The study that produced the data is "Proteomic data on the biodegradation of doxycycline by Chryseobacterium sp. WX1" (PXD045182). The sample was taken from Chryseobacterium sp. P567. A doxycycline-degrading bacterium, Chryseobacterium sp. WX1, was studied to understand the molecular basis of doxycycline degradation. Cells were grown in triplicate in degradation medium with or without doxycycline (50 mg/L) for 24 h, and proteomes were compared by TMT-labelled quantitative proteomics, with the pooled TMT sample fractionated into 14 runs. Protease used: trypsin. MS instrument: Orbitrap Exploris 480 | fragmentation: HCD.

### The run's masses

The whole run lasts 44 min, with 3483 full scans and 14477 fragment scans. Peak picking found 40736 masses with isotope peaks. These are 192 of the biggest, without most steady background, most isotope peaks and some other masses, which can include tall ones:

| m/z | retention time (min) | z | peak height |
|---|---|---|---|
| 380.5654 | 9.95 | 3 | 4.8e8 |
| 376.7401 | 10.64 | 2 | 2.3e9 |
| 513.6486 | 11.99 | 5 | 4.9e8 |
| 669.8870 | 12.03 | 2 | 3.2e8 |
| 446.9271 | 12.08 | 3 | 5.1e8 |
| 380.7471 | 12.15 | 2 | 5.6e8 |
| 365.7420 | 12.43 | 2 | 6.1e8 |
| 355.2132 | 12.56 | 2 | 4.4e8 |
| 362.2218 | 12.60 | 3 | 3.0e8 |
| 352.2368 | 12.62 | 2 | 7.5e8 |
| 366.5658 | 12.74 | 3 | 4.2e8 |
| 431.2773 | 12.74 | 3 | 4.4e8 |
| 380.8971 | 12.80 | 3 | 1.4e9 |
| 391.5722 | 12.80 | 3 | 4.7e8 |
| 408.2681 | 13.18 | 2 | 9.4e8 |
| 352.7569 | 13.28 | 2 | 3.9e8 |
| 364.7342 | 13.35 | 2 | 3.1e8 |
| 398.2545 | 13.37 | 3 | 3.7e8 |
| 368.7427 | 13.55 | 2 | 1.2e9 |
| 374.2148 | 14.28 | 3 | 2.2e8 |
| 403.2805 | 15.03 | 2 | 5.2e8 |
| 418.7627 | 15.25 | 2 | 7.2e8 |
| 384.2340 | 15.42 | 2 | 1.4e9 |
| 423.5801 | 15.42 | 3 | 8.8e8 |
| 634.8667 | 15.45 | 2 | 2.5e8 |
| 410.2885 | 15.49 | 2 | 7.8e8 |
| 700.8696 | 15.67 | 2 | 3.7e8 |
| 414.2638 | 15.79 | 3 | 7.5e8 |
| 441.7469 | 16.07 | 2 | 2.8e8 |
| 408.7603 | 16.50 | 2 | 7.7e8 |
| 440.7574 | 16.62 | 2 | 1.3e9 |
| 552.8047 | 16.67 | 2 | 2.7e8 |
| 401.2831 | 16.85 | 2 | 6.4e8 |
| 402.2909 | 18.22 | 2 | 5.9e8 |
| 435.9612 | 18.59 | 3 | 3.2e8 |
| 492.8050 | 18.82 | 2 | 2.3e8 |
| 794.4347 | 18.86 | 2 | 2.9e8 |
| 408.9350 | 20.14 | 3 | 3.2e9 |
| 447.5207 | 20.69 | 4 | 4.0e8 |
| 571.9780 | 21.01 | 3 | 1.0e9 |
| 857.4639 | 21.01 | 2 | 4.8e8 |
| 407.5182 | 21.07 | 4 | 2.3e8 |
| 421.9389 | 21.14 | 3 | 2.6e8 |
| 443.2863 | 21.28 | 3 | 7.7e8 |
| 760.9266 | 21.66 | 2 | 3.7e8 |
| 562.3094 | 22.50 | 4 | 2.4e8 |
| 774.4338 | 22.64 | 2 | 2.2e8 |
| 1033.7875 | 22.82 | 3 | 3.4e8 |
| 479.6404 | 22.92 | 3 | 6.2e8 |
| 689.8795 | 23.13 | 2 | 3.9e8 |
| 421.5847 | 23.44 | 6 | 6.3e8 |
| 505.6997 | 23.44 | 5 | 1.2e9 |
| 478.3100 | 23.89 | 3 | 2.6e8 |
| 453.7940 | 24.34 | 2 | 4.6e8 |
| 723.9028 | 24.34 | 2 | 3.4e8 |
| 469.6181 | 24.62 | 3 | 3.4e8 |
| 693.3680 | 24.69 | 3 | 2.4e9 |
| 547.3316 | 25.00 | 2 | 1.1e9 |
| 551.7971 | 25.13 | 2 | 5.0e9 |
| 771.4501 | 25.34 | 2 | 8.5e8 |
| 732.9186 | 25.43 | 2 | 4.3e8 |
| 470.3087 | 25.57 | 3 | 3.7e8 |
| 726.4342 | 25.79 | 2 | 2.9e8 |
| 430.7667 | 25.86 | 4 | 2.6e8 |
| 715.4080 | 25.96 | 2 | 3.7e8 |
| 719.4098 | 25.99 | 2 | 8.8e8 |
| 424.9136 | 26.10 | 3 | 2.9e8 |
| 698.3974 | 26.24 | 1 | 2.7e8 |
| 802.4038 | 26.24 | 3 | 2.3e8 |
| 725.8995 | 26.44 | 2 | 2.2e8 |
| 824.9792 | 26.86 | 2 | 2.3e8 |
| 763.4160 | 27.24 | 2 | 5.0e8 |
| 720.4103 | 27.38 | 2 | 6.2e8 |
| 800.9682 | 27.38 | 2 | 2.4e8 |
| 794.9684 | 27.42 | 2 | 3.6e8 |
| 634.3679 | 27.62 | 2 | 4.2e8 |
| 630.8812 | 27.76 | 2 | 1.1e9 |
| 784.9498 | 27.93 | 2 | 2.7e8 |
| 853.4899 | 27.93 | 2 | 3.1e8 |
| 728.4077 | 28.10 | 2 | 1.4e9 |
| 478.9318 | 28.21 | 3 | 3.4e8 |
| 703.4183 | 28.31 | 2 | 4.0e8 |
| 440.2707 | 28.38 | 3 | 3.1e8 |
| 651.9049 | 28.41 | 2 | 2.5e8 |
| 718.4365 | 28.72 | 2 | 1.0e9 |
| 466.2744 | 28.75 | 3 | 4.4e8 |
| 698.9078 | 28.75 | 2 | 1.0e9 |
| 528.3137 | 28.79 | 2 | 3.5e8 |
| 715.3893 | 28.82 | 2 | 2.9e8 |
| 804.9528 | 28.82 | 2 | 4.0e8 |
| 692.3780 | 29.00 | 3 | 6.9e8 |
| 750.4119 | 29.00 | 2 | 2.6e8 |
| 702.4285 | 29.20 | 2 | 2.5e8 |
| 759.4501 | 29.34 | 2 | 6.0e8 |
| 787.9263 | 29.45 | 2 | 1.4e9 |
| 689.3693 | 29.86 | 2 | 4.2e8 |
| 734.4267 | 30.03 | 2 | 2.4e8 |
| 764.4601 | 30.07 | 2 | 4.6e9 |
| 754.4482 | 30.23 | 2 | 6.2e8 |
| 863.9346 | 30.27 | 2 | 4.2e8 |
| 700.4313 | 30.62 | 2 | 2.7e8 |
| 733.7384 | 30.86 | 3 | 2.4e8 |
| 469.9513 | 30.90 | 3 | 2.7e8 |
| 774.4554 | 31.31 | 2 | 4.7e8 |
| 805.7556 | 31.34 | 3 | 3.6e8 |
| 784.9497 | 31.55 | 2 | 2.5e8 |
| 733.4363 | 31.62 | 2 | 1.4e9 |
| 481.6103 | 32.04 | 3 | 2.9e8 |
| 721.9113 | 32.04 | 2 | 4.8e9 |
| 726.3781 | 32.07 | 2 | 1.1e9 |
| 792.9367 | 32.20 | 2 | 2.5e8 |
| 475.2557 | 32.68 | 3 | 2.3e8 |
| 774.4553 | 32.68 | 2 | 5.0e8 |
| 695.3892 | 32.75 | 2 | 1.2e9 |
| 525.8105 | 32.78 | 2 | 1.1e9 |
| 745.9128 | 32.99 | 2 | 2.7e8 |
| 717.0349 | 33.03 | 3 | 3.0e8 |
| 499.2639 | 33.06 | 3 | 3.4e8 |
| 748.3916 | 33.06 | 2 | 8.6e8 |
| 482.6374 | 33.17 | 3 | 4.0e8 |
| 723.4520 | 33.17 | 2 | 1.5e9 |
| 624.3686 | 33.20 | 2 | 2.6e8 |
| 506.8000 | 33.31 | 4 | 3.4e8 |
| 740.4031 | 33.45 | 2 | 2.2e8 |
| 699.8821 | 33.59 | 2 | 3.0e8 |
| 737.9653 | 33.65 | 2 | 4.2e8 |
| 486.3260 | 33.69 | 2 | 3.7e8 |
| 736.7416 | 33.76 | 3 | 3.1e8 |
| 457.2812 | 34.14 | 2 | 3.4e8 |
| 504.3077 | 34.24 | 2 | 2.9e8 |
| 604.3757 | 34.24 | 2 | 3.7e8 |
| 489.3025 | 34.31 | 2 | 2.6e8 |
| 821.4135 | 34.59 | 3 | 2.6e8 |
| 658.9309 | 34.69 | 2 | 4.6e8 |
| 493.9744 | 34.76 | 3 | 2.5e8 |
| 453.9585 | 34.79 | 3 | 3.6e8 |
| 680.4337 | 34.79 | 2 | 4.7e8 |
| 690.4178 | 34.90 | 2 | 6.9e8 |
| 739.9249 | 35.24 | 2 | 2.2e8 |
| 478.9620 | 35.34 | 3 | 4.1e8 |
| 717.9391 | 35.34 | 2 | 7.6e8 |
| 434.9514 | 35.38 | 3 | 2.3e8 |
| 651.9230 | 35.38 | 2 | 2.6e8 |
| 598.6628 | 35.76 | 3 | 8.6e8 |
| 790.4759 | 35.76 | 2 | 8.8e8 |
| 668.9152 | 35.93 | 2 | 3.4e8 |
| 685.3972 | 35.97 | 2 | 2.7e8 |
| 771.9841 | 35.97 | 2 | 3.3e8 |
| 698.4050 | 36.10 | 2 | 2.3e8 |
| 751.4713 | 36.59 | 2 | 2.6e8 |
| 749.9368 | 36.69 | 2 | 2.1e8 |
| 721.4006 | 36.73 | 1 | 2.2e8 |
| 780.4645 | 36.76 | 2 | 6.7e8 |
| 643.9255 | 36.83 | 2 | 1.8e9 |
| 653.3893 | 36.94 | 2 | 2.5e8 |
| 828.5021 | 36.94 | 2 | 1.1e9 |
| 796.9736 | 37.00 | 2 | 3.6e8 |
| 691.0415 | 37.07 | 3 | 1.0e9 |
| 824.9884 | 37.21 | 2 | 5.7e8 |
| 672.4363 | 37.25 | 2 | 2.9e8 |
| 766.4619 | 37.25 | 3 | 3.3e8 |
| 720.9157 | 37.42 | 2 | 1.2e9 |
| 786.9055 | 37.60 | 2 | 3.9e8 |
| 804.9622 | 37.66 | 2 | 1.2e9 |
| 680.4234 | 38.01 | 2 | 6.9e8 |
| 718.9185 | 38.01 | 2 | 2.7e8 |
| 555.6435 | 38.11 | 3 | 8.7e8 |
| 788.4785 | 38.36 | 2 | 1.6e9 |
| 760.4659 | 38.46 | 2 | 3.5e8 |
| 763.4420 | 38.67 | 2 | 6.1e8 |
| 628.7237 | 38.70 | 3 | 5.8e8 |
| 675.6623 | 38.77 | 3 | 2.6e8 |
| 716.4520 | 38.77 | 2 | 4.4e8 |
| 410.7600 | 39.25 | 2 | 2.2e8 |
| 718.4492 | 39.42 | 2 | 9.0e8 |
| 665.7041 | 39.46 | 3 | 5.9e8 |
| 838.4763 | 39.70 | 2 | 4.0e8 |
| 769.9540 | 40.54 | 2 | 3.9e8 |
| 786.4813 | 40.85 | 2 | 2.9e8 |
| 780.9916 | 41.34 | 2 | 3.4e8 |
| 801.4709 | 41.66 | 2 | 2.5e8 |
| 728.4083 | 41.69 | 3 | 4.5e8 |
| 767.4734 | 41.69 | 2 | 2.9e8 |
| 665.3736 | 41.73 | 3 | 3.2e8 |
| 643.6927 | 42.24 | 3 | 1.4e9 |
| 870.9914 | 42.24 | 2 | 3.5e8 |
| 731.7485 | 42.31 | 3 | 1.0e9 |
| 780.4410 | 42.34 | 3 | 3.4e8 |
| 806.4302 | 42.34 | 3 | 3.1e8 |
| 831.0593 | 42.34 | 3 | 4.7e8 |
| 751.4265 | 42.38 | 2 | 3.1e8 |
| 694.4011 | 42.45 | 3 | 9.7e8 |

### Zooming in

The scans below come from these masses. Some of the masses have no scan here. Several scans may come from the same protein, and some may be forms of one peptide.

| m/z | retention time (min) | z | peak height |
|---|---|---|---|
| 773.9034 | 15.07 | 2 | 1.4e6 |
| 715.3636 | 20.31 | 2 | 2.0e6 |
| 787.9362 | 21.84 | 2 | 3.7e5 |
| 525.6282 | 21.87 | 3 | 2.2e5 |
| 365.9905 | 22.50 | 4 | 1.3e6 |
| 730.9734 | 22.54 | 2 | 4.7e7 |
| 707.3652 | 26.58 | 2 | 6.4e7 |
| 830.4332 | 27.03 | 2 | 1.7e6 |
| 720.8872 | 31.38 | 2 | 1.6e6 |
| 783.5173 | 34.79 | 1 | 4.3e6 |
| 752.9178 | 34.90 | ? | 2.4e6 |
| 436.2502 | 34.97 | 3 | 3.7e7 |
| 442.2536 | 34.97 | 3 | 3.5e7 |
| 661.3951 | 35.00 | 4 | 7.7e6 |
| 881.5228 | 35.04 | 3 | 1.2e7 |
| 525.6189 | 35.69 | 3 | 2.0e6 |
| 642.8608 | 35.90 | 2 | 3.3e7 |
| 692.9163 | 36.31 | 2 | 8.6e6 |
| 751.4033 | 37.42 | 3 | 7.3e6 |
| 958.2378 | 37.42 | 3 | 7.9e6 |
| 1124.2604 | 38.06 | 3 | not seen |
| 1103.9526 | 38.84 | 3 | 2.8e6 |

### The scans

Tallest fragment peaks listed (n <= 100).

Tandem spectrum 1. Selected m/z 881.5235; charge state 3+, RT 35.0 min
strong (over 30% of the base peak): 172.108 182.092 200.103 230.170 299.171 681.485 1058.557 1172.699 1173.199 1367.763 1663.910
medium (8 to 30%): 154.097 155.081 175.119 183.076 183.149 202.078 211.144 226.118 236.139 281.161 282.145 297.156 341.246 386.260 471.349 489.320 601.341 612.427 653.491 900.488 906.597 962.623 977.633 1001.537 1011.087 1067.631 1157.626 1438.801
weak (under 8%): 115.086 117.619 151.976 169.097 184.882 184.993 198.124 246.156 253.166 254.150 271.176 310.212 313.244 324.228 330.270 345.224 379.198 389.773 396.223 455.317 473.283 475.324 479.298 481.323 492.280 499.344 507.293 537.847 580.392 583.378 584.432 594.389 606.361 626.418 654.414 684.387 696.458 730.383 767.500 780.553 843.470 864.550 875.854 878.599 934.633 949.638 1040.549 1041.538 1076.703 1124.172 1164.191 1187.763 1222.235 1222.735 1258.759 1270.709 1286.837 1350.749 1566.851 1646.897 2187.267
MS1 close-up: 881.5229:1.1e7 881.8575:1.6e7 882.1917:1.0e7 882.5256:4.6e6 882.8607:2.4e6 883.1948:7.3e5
Fragment annotation: {"internal AP": 169.097, "a2": 172.108, "y1": 175.119, "b2-H2O": 182.092, "b2-NH3": 183.076, "internal PL-CO": 183.149, "internal PQ-CO": 198.124, "b2": 200.103, "internal PL": 211.144, "internal PQ": 226.118, "tag ion": 230.170, "y2": 246.156, "a3": 271.176, "b3-H2O": 281.161, "b3-NH3": 282.145, "internal PQA": 297.156, "b3": 299.171, "internal VPL": 310.212, "internal PLL": 324.228, "y3": 345.224, "b4-NH3": 379.198, "b4": 396.223, "internal K(tmt)P": 455.317, "internal LK(tmt)": 471.349, "y4": 473.283, "b7-H2O(2+)": 481.323, "b5-NH3": 492.280, "internal PQAPI": 507.293, "internal K(tmt)PQ": 583.378, "internal LLK(tmt)": 584.432, "y5": 601.341, "internal PQAPIV": 606.361, "internal K(tmt)PQA": 654.414, "internal PLLK(tmt)": 681.485, "y13(2+)": 684.387, "internal LK(tmt)PQ": 696.458, "y6": 730.383, "y7": 843.470, "p-NH3(3+)": 875.854, "y8": 900.488, "internal PLLK(tmt)PQ": 906.597, "b7-NH3": 962.623, "y9": 1001.537, "y17(2+)": 1011.087, "y10-H2O": 1040.549, "y10-NH3": 1041.538, "y10": 1058.557, "y18(2+)": 1067.631, "b8": 1076.703, "y19(2+)": 1124.172, "y11": 1157.626, "y20-NH3(2+)": 1164.191, "y20(2+)": 1172.699, "y20(2+) M+1": 1173.199, "y21(2+)": 1222.235, "y21(2+) M+1": 1222.735, "y12": 1270.709, "y13-NH3": 1350.749, "y13": 1367.763, "y14": 1438.801, "y15": 1566.851, "y16-NH3": 1646.897, "y16": 1663.910}
Match: QAVPLLK(tmt)PQAPIVGTGLEQQVAR (firm)

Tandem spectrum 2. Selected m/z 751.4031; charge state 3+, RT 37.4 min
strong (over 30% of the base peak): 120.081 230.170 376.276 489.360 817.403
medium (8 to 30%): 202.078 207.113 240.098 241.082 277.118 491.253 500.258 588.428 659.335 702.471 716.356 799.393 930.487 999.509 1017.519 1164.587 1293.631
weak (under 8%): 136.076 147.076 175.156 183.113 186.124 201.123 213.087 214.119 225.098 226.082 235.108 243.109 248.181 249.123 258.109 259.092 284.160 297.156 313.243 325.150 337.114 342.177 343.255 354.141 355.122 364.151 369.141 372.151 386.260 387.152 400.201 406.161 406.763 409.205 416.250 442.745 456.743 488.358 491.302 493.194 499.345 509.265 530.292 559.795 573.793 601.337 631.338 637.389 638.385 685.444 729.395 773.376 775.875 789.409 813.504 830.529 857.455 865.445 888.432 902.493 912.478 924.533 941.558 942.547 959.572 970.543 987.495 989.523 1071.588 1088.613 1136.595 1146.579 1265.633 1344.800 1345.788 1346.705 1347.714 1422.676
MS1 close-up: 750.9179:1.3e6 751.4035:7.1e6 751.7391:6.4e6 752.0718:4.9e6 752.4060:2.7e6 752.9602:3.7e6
Fragment annotation: {"imm. F": 120.081, "internal LS-H2O": 183.113, "internal NV-CO": 186.124, "internal LS": 201.123, "internal SF-CO": 207.113, "internal NV": 214.119, "tag ion": 230.170, "internal SF": 235.108, "internal EQ-H2O": 240.098, "internal EE-H2O": 241.082, "internal QN": 243.109, "internal FE-CO": 249.123, "internal EQ": 258.109, "internal EE": 259.092, "internal FE": 277.118, "internal QNV": 342.177, "internal EQN-H2O": 354.141, "internal SFE": 364.151, "internal EEQ-H2O": 369.141, "internal EQN": 372.151, "y1": 376.276, "internal EEQ": 387.152, "internal FEE": 406.161, "b1": 416.250, "y2": 489.360, "internal SFEE": 493.194, "b2": 530.292, "y3": 588.428, "a3": 631.338, "b3": 659.335, "y4-NH3": 685.444, "y4": 702.471, "b4": 716.356, "a5": 789.409, "b5-H2O": 799.393, "y5-NH3": 813.504, "b5": 817.403, "y5": 830.529, "a6": 902.493, "b6-H2O": 912.478, "b6": 930.487, "y6-H2O": 941.558, "y6-NH3": 942.547, "y6": 959.572, "a7": 989.523, "b7-H2O": 999.509, "b7": 1017.519, "y7-NH3": 1071.588, "y7": 1088.613, "a8": 1136.595, "b8-H2O": 1146.579, "b8": 1164.587, "a9": 1265.633, "b9": 1293.631, "b10": 1422.676}
Match: (tmt)-WNEGTLSFEEQNVIK(tmt) (firm)

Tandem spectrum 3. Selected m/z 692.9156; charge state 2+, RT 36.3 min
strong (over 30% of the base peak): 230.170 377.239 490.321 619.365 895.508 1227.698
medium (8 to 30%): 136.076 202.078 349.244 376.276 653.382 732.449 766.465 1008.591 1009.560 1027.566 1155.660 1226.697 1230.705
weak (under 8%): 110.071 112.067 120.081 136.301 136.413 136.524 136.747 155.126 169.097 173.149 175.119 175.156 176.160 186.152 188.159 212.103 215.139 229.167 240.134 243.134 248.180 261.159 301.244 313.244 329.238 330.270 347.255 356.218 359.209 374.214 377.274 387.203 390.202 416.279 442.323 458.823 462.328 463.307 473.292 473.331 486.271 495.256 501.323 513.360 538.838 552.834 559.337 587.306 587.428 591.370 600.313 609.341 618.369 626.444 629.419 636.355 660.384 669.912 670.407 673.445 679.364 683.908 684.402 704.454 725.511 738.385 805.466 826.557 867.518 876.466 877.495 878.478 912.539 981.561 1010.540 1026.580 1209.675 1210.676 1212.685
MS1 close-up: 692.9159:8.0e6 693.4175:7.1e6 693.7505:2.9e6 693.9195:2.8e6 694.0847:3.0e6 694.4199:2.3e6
Fragment annotation: {"imm. F": 120.081, "imm. Y": 136.076, "internal IE-CO": 215.139, "tag ion": 230.170, "internal IE": 243.134, "a1": 349.244, "internal IEL": 356.218, "y1": 376.276, "b1": 377.239, "a2": 462.328, "y2-NH3": 473.292, "b2": 490.321, "a3": 591.370, "b3": 619.365, "y3-NH3": 636.355, "y3": 653.382, "p-H2O(2+)": 683.908, "p-NH3(2+)": 684.402, "a4": 704.454, "b4": 732.449, "y4": 766.465, "a5": 867.518, "b5-H2O": 877.495, "y5-NH3": 878.478, "b5": 895.508, "a6": 981.561, "y6": 1008.591, "b6": 1009.560}
Match: (tmt)-FIELYNK(tmt) (tentative) or (tmt)-FLELYNK(tmt) (tentative)
Mass alone cannot separate the I and L versions.

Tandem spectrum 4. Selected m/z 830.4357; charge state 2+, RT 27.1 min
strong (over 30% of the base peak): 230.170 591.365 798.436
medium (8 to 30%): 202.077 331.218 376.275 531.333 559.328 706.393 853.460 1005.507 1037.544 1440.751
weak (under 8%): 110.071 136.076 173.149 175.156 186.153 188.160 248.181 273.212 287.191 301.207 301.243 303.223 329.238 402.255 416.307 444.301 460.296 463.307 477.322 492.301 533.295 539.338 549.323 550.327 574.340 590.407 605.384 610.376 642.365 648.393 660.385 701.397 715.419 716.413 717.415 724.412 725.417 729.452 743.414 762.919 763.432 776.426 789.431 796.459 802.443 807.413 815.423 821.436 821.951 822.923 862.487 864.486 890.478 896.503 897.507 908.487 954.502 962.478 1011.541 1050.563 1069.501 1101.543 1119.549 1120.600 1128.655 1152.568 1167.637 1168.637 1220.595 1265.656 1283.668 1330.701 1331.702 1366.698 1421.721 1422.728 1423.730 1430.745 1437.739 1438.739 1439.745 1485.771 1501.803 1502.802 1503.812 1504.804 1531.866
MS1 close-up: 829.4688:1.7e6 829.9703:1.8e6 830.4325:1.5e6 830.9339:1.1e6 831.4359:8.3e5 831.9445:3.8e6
Fragment annotation: {"tag ion": 230.170, "a1": 303.223, "b1": 331.218, "y1": 376.275, "a2": 416.307, "b2": 444.301, "y2-NH3": 460.296, "y2": 477.322, "a3": 531.333, "b3": 559.328, "y3-NH3": 574.340, "y3": 591.365, "b4-CH4SO": 642.365, "y4": 706.393, "b5-CH4SO": 743.414, "p-CH4SO(2+)": 798.436, "b5": 807.413, "p-H2O(2+)": 821.436, "y5": 853.460, "b6-CH4SO": 890.478, "y6": 954.502, "b7-CH4SO": 1005.507, "y7-CH4SO": 1037.544, "b7": 1069.501, "y7": 1101.543, "b8-CH4SO": 1119.549, "y8-CH4SO": 1152.568, "b9-CH4SO": 1220.595, "y9-CH4SO": 1265.656}
Match: (tmt)-TLDM(ox)TFN(deam)NTK(tmt) (firm)

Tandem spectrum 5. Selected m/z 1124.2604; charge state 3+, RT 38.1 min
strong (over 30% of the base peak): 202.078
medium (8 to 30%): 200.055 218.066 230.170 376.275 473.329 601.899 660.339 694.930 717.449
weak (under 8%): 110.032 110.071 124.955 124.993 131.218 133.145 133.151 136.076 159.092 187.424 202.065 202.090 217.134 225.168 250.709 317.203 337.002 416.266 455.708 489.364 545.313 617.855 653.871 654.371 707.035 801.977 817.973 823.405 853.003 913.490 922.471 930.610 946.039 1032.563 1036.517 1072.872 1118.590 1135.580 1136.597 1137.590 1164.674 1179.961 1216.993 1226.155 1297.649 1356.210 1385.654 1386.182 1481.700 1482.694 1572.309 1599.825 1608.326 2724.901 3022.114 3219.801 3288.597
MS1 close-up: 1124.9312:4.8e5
Fragment annotation: {"imm. Y": 136.076, "imm. W": 159.092, "tag ion": 230.170, "b1": 317.203, "y1": 376.275, "b2": 416.266, "y2": 489.364, "b3": 545.313, "y6(2+)": 601.899, "b4": 660.339, "y8(2+)": 694.930, "y10(2+)": 801.977, "b5": 823.405, "b6": 922.471, "b7": 1036.517, "y16(2+)": 1118.590, "b8": 1135.580, "y20(2+)": 1356.210, "b12": 1481.700, "b12 M+1": 1482.694}
Match: (tmt)-SVEDYVNVSGSDWTVDADK(tmt)NELIK(tmt) (firm)

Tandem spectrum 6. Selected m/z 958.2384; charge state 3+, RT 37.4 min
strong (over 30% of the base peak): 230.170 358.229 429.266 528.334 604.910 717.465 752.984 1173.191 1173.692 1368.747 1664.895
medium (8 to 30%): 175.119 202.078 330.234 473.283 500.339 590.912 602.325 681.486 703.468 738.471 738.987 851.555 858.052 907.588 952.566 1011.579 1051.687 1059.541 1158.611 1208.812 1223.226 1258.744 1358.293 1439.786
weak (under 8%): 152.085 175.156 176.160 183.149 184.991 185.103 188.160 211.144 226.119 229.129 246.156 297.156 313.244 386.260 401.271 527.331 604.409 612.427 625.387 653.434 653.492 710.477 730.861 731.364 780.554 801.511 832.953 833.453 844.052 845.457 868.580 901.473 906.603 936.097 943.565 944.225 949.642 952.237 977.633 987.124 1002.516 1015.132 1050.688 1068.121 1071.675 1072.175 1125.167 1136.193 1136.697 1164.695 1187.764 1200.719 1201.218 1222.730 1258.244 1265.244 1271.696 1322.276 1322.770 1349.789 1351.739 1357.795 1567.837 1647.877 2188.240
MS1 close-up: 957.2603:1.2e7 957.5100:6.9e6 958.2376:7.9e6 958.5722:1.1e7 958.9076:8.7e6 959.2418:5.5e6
Compared with scan 1, the neutral mass is about 230.14 Da heavier. The peaks in common include that scan's y1, y2 and y4.
Fragment annotation: {"y1": 175.119, "internal PL-CO": 183.149, "internal PL": 211.144, "internal PQ": 226.119, "y2-NH3": 229.129, "tag ion": 230.170, "y2": 246.156, "internal PQA": 297.156, "a1": 330.234, "b1": 358.229, "a2": 401.271, "b2": 429.266, "y4": 473.283, "a3": 500.339, "b3": 528.334, "y5": 602.325, "b7(2+)": 604.910, "b4": 625.387, "b8(2+)": 653.434, "internal PLLK(tmt)": 681.486, "a5": 710.477, "b9(2+)": 717.465, "y6": 731.364, "b5": 738.471, "b10(2+)": 752.984, "b11(2+)": 801.511, "y16(2+)": 832.953, "y16(2+) M+1": 833.453, "b6": 851.555, "b12(2+)": 858.052, "y8": 901.473, "internal PLLK(tmt)PQ": 906.603, "b13(2+)": 907.588, "b14(2+)": 936.097, "p-H2O(3+)": 952.237, "p-NH3(3+)": 952.566, "y9": 1002.516, "y17(2+)": 1011.579, "b16(2+)": 1015.132, "y10": 1059.541, "y18(2+)": 1068.121, "b17(2+)": 1071.675, "b17(2+) M+1": 1072.175, "b18(2+)": 1136.193, "b18(2+) M+1": 1136.697, "y11": 1158.611, "y20(2+)": 1173.191, "y20(2+) M+1": 1173.692, "b19(2+)": 1200.719, "b19(2+) M+1": 1201.218, "b7": 1208.812, "y21(2+)": 1222.730, "y21(2+) M+1": 1223.226, "y22(2+)": 1258.244, "y22(2+) M+1": 1258.744, "y12": 1271.696, "b22(2+)": 1349.789, "y13": 1368.747, "y14": 1439.786, "y15": 1567.837, "y16-NH3": 1647.877, "y16": 1664.895}
Match: (tmt)-QAVPLLK(tmt)PQAPIVGTGLEQ(deam)QVAR (firm)

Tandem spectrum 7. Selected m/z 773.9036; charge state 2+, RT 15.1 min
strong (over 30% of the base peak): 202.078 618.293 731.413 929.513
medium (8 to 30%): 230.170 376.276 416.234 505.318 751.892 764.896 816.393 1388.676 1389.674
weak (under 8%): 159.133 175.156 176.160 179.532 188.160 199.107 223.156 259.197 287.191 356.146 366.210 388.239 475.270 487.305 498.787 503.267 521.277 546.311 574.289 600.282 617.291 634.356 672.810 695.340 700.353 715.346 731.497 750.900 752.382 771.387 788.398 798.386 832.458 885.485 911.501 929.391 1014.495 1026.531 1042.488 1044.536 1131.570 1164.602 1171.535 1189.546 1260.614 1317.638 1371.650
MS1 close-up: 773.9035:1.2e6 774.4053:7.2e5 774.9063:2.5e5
Fragment annotation: {"internal PT": 199.107, "tag ion": 230.170, "a1": 259.197, "b1": 287.191, "internal PEE": 356.146, "y1": 376.276, "a2": 388.239, "b2": 416.234, "a3": 475.270, "y2-H2O": 487.305, "b3": 503.267, "y2": 505.318, "b4-H2O": 600.282, "b4": 618.293, "y3": 634.356, "b5": 715.346, "y4": 731.413, "p-H2O(2+)": 764.896, "a6": 788.398, "b6-H2O": 798.386, "b6": 816.393, "y5": 832.458, "y6-H2O": 911.501, "y6": 929.513, "a8": 1014.495, "y7-H2O": 1026.531, "b8": 1042.488, "y7": 1044.536, "y8": 1131.570, "b9": 1171.535, "y9": 1260.614}
Match: (tmt)-GESDPTPEEK(tmt) (firm)

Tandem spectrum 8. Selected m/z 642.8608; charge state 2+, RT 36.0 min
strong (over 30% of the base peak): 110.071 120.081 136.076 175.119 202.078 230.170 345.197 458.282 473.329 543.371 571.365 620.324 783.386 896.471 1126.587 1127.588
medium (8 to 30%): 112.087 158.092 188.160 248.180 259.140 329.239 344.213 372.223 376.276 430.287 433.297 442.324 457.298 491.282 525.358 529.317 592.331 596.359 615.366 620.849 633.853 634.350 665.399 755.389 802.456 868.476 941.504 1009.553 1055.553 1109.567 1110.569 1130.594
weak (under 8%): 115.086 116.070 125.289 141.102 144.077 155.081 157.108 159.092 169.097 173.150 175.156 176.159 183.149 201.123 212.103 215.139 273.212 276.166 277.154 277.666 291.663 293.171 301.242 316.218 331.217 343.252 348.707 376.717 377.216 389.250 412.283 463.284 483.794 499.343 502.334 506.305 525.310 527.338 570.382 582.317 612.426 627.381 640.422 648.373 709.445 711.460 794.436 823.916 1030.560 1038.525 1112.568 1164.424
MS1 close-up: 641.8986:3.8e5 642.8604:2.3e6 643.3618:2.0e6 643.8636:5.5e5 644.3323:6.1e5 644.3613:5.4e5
Fragment annotation: {"imm. R-NH3": 112.087, "imm. F": 120.081, "imm. Y": 136.076, "y1-H2O": 157.108, "y1-NH3": 158.092, "y1": 175.119, "tag ion": 230.170, "y2-NH3": 259.140, "y2": 276.166, "a1": 316.218, "b1": 344.213, "y3-NH3": 372.223, "y3": 389.250, "a2": 463.284, "b2": 491.282, "y4": 502.334, "a3": 592.331, "b3": 620.324, "p-H2O(2+)": 633.853, "p-NH3(2+)": 634.350, "y5-NH3": 648.373, "y5": 665.399, "a4": 755.389, "b4": 783.386, "y6": 794.436, "a5": 868.476, "b5": 896.471, "y7": 941.504, "b6": 1009.553}
Match: (tmt)-NFEYLLTR (firm)

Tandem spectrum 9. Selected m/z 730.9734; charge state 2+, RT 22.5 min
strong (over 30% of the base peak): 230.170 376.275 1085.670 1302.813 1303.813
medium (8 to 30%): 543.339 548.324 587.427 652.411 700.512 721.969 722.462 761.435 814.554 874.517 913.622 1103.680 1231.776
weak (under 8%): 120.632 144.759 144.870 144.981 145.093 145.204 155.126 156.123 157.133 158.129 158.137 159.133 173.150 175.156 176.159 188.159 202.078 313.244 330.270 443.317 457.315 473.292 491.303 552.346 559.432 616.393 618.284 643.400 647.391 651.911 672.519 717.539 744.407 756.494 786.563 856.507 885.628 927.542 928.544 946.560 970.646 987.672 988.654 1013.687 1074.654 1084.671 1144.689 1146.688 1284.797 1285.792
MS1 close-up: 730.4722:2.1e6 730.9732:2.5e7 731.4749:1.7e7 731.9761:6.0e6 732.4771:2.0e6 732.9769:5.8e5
Fragment annotation: {"tag ion": 230.170, "y1": 376.275, "b4(2+)": 457.315, "y2-H2O": 473.292, "y2": 491.303, "b6(2+)": 543.339, "y3": 548.324, "a1": 559.432, "b1": 587.427, "y4": 647.391, "a2": 672.519, "b2": 700.512, "p-H2O(2+)": 721.969, "p-NH3(2+)": 722.462, "y5-NH3": 744.407, "y5": 761.435, "a3": 786.563, "b3": 814.554, "y6-H2O": 856.507, "y6": 874.517, "a4": 885.628, "b4": 913.622, "b5": 970.646, "b6": 1085.670}
Match: (tmt)-K(tmt)LNVGDK(tmt) (firm)

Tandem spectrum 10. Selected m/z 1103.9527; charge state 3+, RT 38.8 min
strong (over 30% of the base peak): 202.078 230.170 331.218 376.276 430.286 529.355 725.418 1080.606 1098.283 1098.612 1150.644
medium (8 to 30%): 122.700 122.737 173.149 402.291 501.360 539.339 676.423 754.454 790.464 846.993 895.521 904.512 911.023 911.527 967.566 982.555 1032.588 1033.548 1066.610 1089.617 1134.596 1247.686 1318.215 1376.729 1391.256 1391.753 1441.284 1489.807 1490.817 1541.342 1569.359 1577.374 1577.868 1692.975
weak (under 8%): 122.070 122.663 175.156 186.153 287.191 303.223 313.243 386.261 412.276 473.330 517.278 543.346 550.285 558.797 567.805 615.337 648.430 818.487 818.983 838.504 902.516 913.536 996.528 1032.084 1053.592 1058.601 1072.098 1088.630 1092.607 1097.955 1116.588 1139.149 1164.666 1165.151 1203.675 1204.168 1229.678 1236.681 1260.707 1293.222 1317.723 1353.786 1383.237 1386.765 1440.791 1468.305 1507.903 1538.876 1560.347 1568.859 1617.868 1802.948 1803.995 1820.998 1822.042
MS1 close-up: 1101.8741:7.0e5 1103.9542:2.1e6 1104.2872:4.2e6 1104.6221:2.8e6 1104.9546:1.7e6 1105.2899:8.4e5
Fragment annotation: {"tag ion": 230.170, "a1": 303.223, "b1": 331.218, "y1": 376.276, "a2": 402.291, "b2-H2O": 412.276, "b2": 430.286, "a3": 501.360, "b3": 529.355, "y2": 539.339, "internal GQK(tmt)": 543.346, "a4": 648.430, "b4": 676.423, "y3": 725.418, "y9(2+)": 754.454, "b5": 790.464, "y10(2+)": 818.487, "y10(2+) M+1": 818.983, "y4": 838.504, "y11(2+)": 846.993, "y5": 895.521, "y12-NH3(2+)": 902.516, "b6": 904.512, "y12(2+)": 911.023, "y12(2+) M+1": 911.527, "y13(2+)": 967.566, "y6": 982.555, "y14(2+)": 1032.084, "y14(2+) M+1": 1032.588, "b7": 1033.548, "y7": 1053.592, "b15-NH3(2+)": 1072.098, "b15(2+)": 1080.606, "y15(2+)": 1088.630, "p-H2O(3+)": 1097.955, "p-NH3(3+)": 1098.283, "p-NH3(3+) M+1": 1098.612, "b8-H2O": 1116.588, "b8": 1134.596, "y16(2+)": 1139.149, "y8": 1150.644, "b17(2+)": 1164.666, "y17(2+)": 1203.675, "y17(2+) M+1": 1204.168, "b9-H2O": 1229.678, "b19(2+)": 1236.681, "b9": 1247.686, "y18(2+)": 1260.707, "b20(2+)": 1293.222, "y19(2+)": 1317.723, "y19(2+) M+1": 1318.215, "b10": 1376.729, "y20(2+)": 1391.256, "y20(2+) M+1": 1391.753, "y21(2+)": 1440.791, "y21(2+) M+1": 1441.284, "b11": 1489.807, "b11 M+1": 1490.817, "y9": 1507.903, "b12": 1617.868, "y11": 1692.975, "b14": 1802.948, "y12-NH3": 1803.995}
Match: (tmt)-TVVFNNETIELQGQK(tmt)PASGIWYK(tmt) (firm)

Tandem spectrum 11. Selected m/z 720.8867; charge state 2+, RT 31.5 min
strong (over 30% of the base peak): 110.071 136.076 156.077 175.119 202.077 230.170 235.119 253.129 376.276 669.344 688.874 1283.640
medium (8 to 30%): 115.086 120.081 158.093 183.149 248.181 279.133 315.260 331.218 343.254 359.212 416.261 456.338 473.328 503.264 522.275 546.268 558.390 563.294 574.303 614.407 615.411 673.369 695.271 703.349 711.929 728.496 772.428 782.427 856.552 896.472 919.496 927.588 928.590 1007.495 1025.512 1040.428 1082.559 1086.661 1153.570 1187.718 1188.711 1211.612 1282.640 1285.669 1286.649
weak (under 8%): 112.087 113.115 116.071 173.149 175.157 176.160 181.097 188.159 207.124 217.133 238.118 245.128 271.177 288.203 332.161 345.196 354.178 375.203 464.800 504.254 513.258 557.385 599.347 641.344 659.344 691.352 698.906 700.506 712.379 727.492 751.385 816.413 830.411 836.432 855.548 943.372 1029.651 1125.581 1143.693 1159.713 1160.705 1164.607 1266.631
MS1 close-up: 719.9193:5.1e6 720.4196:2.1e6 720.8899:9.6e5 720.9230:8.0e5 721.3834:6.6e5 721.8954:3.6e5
Fragment annotation: {"imm. R-NH3": 112.087, "imm. F": 120.081, "imm. Y": 136.076, "y1-NH3": 158.093, "y1": 175.119, "tag ion": 230.170, "y2-NH3": 271.177, "y2": 288.203, "a1": 331.218, "b1": 359.212, "internal FLN": 375.203, "y3": 416.261, "b2": 522.275, "a3": 641.344, "y5": 659.344, "b3": 669.344, "p-NH3(2+)": 712.379, "y6": 772.428, "b4": 782.427, "b5": 896.472, "y7": 919.496, "b6-H2O": 1007.495, "b6": 1025.512, "y8": 1082.559, "a7": 1125.581, "b7": 1153.570}
Match: (tmt)-EYFLNQ(deam)QIR (firm)

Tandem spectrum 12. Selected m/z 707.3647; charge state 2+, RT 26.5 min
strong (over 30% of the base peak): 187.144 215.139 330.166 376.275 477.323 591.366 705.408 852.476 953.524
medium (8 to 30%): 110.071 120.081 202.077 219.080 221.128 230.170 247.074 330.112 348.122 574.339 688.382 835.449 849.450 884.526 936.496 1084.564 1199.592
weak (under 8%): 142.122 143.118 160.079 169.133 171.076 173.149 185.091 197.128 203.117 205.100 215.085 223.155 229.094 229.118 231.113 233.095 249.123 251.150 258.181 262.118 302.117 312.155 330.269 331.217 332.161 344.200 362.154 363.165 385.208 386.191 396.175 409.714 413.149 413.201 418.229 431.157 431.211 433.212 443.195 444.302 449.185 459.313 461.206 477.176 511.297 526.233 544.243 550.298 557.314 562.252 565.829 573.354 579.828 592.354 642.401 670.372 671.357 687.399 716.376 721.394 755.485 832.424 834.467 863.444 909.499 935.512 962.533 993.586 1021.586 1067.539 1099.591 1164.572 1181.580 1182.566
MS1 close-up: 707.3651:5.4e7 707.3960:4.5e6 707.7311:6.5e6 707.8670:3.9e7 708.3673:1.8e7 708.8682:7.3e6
Compared with scan 4, the neutral mass is about 246.14 Da lighter. Recurring here: that scan's y1, y2 and y3.
Fragment annotation: {"imm. F": 120.081, "a2": 187.144, "b2-H2O": 197.128, "internal MT-CO": 205.100, "internal MT-H2O": 215.085, "b2": 215.139, "internal DM-CO": 219.080, "internal TF-CO": 221.128, "internal NN": 229.094, "internal LD": 229.118, "tag ion": 230.170, "internal TF-H2O": 231.113, "internal MT": 233.095, "internal DM": 247.074, "internal TF": 249.123, "internal FN": 262.118, "b3-H2O": 312.155, "internal DMT-H2O": 330.112, "b3": 330.166, "internal DMT": 348.122, "internal TFN": 363.165, "y1": 376.275, "y5-NH3(2+)": 418.229, "a4": 433.212, "b4-H2O": 443.195, "y2-H2O": 459.313, "b4": 461.206, "y2": 477.323, "b5-H2O": 544.243, "b5": 562.252, "y3-H2O": 573.354, "y3-NH3": 574.339, "y3": 591.366, "y4-H2O": 687.399, "y4-NH3": 688.382, "y4": 705.408, "y5-H2O": 834.467, "y5-NH3": 835.449, "y5": 852.476, "y6-H2O": 935.512, "y6-NH3": 936.496, "y6": 953.524, "y7-NH3": 1067.539, "y7": 1084.564, "y8-H2O": 1181.580, "y8-NH3": 1182.566, "y8": 1199.592}
Match: TLDMTFNNTK(tmt) (firm)

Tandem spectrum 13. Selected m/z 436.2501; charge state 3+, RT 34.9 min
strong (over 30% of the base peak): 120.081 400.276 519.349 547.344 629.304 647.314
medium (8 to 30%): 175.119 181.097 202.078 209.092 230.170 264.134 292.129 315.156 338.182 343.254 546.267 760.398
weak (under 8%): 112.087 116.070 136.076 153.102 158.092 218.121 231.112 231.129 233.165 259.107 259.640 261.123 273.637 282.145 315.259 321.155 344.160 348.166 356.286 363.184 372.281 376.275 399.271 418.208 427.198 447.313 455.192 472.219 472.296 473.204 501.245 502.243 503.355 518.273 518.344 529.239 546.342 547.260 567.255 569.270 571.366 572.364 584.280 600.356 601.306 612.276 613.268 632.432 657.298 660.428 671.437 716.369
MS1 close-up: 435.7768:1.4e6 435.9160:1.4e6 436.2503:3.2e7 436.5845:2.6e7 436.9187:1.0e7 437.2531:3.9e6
Fragment annotation: {"imm. R-NH3": 112.087, "imm. F": 120.081, "imm. Y": 136.076, "internal T(-h2o)P-CO": 153.102, "y1-NH3": 158.092, "y1": 175.119, "internal T(-h2o)P": 181.097, "y3(2+)": 218.121, "tag ion": 230.170, "y4(2+)": 259.640, "internal PY": 261.123, "y5-H2O(2+)": 315.156, "a1": 315.259, "y2-NH3": 321.155, "y2": 338.182, "b1": 343.254, "internal T(-h2o)PY": 344.160, "a2": 372.281, "b2": 400.276, "y3-NH3": 418.208, "internal ET(-h2o)PY": 473.204, "y4-NH3": 501.245, "y4": 518.273, "a3": 519.349, "b3": 547.344, "y5-H2O": 629.304, "a4": 632.432, "y5": 647.314, "b4": 660.428, "y6": 760.398}
Match: (tmt)-LGFIET(-h2o)PYR (good)

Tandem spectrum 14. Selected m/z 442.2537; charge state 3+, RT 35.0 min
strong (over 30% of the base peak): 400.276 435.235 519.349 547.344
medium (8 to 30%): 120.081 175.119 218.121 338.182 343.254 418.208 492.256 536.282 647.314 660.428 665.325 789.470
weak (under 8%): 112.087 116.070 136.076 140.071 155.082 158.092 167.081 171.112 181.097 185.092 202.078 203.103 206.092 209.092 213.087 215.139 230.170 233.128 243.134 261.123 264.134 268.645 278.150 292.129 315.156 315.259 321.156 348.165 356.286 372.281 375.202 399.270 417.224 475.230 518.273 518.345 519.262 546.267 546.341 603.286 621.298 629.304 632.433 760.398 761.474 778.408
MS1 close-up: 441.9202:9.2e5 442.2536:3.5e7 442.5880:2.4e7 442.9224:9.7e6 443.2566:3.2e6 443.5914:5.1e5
Against scan 13, the neutral mass is about 18.01 Da heavier. Shared peaks include scan 13's b1, b2, b3, b4, y1, y2 and y3(2+). Moved by the same mass, divided by the ion's charge: that scan's y4 to 536.282, y4(2+) to 268.645, y5 to 665.325, y6 to 778.408.
Fragment annotation: {"imm. R-NH3": 112.087, "imm. F": 120.081, "imm. Y": 136.076, "y1-NH3": 158.092, "y1": 175.119, "internal IE-CO": 215.139, "y3(2+)": 218.121, "tag ion": 230.170, "internal PY-CO": 233.128, "internal IE": 243.134, "internal PY": 261.123, "y4(2+)": 268.645, "a1": 315.259, "y2-NH3": 321.156, "y2": 338.182, "b1": 343.254, "a2": 372.281, "b2": 400.276, "y3-H2O": 417.224, "y3-NH3": 418.208, "y3": 435.235, "y4-H2O": 518.273, "a3": 519.349, "y4": 536.282, "b3": 547.344, "a4": 632.433, "y5-H2O": 647.314, "b4": 660.428, "y5": 665.325, "y6-H2O": 760.398, "a5": 761.474, "y6": 778.408, "b5": 789.470}
Match: (tmt)-LGFIETPYR (firm)

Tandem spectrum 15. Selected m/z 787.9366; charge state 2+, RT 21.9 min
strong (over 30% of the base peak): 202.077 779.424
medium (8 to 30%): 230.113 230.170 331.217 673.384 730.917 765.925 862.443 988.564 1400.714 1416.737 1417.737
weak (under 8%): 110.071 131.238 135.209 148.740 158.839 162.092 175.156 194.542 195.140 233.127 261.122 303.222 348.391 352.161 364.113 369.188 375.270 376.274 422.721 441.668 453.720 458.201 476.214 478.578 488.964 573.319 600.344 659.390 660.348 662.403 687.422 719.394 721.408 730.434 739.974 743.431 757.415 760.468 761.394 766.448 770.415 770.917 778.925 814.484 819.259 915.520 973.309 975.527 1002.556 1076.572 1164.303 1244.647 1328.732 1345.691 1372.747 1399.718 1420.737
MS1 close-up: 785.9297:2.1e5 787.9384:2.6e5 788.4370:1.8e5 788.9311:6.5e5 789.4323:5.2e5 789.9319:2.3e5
Fragment annotation: {"y2": 230.113, "tag ion": 230.170, "a1": 303.222, "b1": 331.217, "y3-NH3": 369.188, "b3": 573.319, "y5": 600.344, "b4": 660.348, "b10(2+)": 673.384, "b5": 761.394, "p-H2O(2+)": 778.925, "p-NH3(2+)": 779.424, "y7": 814.484, "b6": 862.443, "y8": 915.520, "b7": 975.527, "y9": 1002.556, "b8": 1076.572, "y11": 1244.647, "b10-NH3": 1328.732}
Match: (tmt)-TNQSTTITLRPN (firm)

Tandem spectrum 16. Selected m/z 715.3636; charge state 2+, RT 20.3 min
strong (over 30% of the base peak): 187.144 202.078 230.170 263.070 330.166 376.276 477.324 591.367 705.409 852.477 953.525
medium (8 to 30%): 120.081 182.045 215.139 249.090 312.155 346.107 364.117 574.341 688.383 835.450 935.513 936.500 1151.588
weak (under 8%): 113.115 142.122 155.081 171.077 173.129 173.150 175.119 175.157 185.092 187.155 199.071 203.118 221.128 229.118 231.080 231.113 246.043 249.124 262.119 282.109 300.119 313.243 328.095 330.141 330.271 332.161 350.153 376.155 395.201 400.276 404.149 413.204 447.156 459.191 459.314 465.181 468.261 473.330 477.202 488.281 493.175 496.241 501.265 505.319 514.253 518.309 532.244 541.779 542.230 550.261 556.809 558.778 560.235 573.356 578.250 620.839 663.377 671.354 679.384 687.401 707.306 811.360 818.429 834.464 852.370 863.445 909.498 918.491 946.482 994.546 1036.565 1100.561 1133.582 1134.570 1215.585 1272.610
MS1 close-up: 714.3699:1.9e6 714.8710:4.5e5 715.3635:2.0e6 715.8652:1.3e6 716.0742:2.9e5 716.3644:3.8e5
Compared with scan 12, this peptide measures about 16.00 Da heavier. Recurring here: scan 12's b2, b3, y1, y2, y3, y4, y5 and y6. Moved by the same mass: that scan's b4 to 477.202, b5 to 578.250, y7 to 1100.561, y8 to 1215.585.
Fragment annotation: {"imm. F": 120.081, "a2": 187.144, "b2": 215.139, "internal TF-CO": 221.128, "internal LD": 229.118, "tag ion": 230.170, "internal M(ox)T-H2O": 231.080, "internal TF-H2O": 231.113, "internal M(ox)T": 249.090, "internal TF": 249.124, "internal FN": 262.119, "internal DM(ox)": 263.070, "b3-H2O": 312.155, "internal NNT": 330.141, "b3": 330.166, "internal DM(ox)T-H2O": 346.107, "internal DM(ox)T": 364.117, "internal LDM(ox)": 376.155, "y1": 376.276, "b4-CH4SO": 413.204, "b4-H2O": 459.191, "y2-H2O": 459.314, "y6-H2O(2+)": 468.261, "b4": 477.202, "y2": 477.324, "b5-CH4SO": 514.253, "y7-H2O(2+)": 541.779, "b5-H2O": 560.235, "y3-H2O": 573.356, "y3-NH3": 574.341, "b5": 578.250, "y3": 591.367, "y4-H2O": 687.401, "y4-NH3": 688.383, "y4": 705.409, "b6-H2O": 707.306, "y5-H2O": 834.464, "y5-NH3": 835.450, "y5": 852.477, "y6-H2O": 935.513, "y6-NH3": 936.500, "y6": 953.525, "y7-CH4SO": 1036.565, "y7": 1100.561, "y8-CH4SO": 1151.588, "y8": 1215.585}
Match: TLDM(ox)TFNNTK(tmt) (firm)

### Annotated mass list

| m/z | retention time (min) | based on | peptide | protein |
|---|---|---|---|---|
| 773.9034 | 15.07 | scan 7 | (tmt)-GESDPTPEEK(tmt) | rpoB |
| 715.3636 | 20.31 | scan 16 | TLDM(ox)TFNNTK(tmt) | C-type lysozyme inhibitor domain-containing protein (A0AAD1DWC0) |
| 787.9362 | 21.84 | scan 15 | (tmt)-TNQSTTITLRPN | rpoB |
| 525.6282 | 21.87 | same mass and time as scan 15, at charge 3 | (tmt)-TNQSTTITLRPN | rpoB |
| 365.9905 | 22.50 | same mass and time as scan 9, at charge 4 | (tmt)-K(tmt)LNVGDK(tmt) | rpoB |
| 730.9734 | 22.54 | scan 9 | (tmt)-K(tmt)LNVGDK(tmt) | rpoB |
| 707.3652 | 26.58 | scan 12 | TLDMTFNNTK(tmt) | C-type lysozyme inhibitor domain-containing protein (A0AAD1DWC0) |
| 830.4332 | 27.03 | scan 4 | (tmt)-TLDM(ox)TFN(deam)NTK(tmt) | C-type lysozyme inhibitor domain-containing protein (A0AAD1DWC0) |
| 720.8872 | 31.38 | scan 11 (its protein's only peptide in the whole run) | (tmt)-EYFLNQ(deam)QIR | lon (rests on one peptide) |
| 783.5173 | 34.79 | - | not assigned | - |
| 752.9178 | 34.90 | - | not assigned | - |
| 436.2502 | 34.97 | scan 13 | (tmt)-LGFIET(-h2o)PYR | rpoB |
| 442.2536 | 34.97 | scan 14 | (tmt)-LGFIETPYR | rpoB |
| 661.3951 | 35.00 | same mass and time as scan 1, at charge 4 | QAVPLLK(tmt)PQAPIVGTGLEQQVAR | rpoB |
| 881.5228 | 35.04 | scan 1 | QAVPLLK(tmt)PQAPIVGTGLEQQVAR | rpoB |
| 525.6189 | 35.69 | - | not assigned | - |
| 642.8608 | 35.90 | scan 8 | (tmt)-NFEYLLTR | AAA family ATPase (A0A411DPN1) |
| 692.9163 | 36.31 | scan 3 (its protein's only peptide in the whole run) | (tmt)-FIELYNK(tmt) (I or L uncertain) | ribonuclease H (A0AAD1DWU0) (rests on one peptide) |
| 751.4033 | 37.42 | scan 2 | (tmt)-WNEGTLSFEEQNVIK(tmt) | a variant or close relative of AAA family ATPase (A0A411DPN1) |
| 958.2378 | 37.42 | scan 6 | (tmt)-QAVPLLK(tmt)PQAPIVGTGLEQ(deam)QVAR | rpoB |
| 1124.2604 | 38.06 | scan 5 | (tmt)-SVEDYVNVSGSDWTVDADK(tmt)NELIK(tmt) | rpoB |
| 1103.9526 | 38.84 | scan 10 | (tmt)-TVVFNNETIELQGQK(tmt)PASGIWYK(tmt) | C-type lysozyme inhibitor domain-containing protein (A0AAD1DWC0) |

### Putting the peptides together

- Scans 1, 5, 6, 7, 9, 13, 14 and 15: 6 peptides of DNA-directed RNA polymerase subunit beta (rpoB, A0A411DI75, Chryseobacterium indologenes). These scans cover residues 547-555, 653-675, 727-738, 859-868, 975-998 and 1045-1051 of its 1273 residues.
- Scans 2 and 8: 2 peptides of AAA family ATPase (EU348_14475, A0A411DPN1, Chryseobacterium indologenes) or of its close relatives.
- Scans 4, 10, 12 and 16: 2 peptides of C-type lysozyme inhibitor domain-containing protein (EG352_10270, A0AAD1DWC0, Chryseobacterium indologenes). These scans cover residues 65-74 and 78-100 of its 125 residues.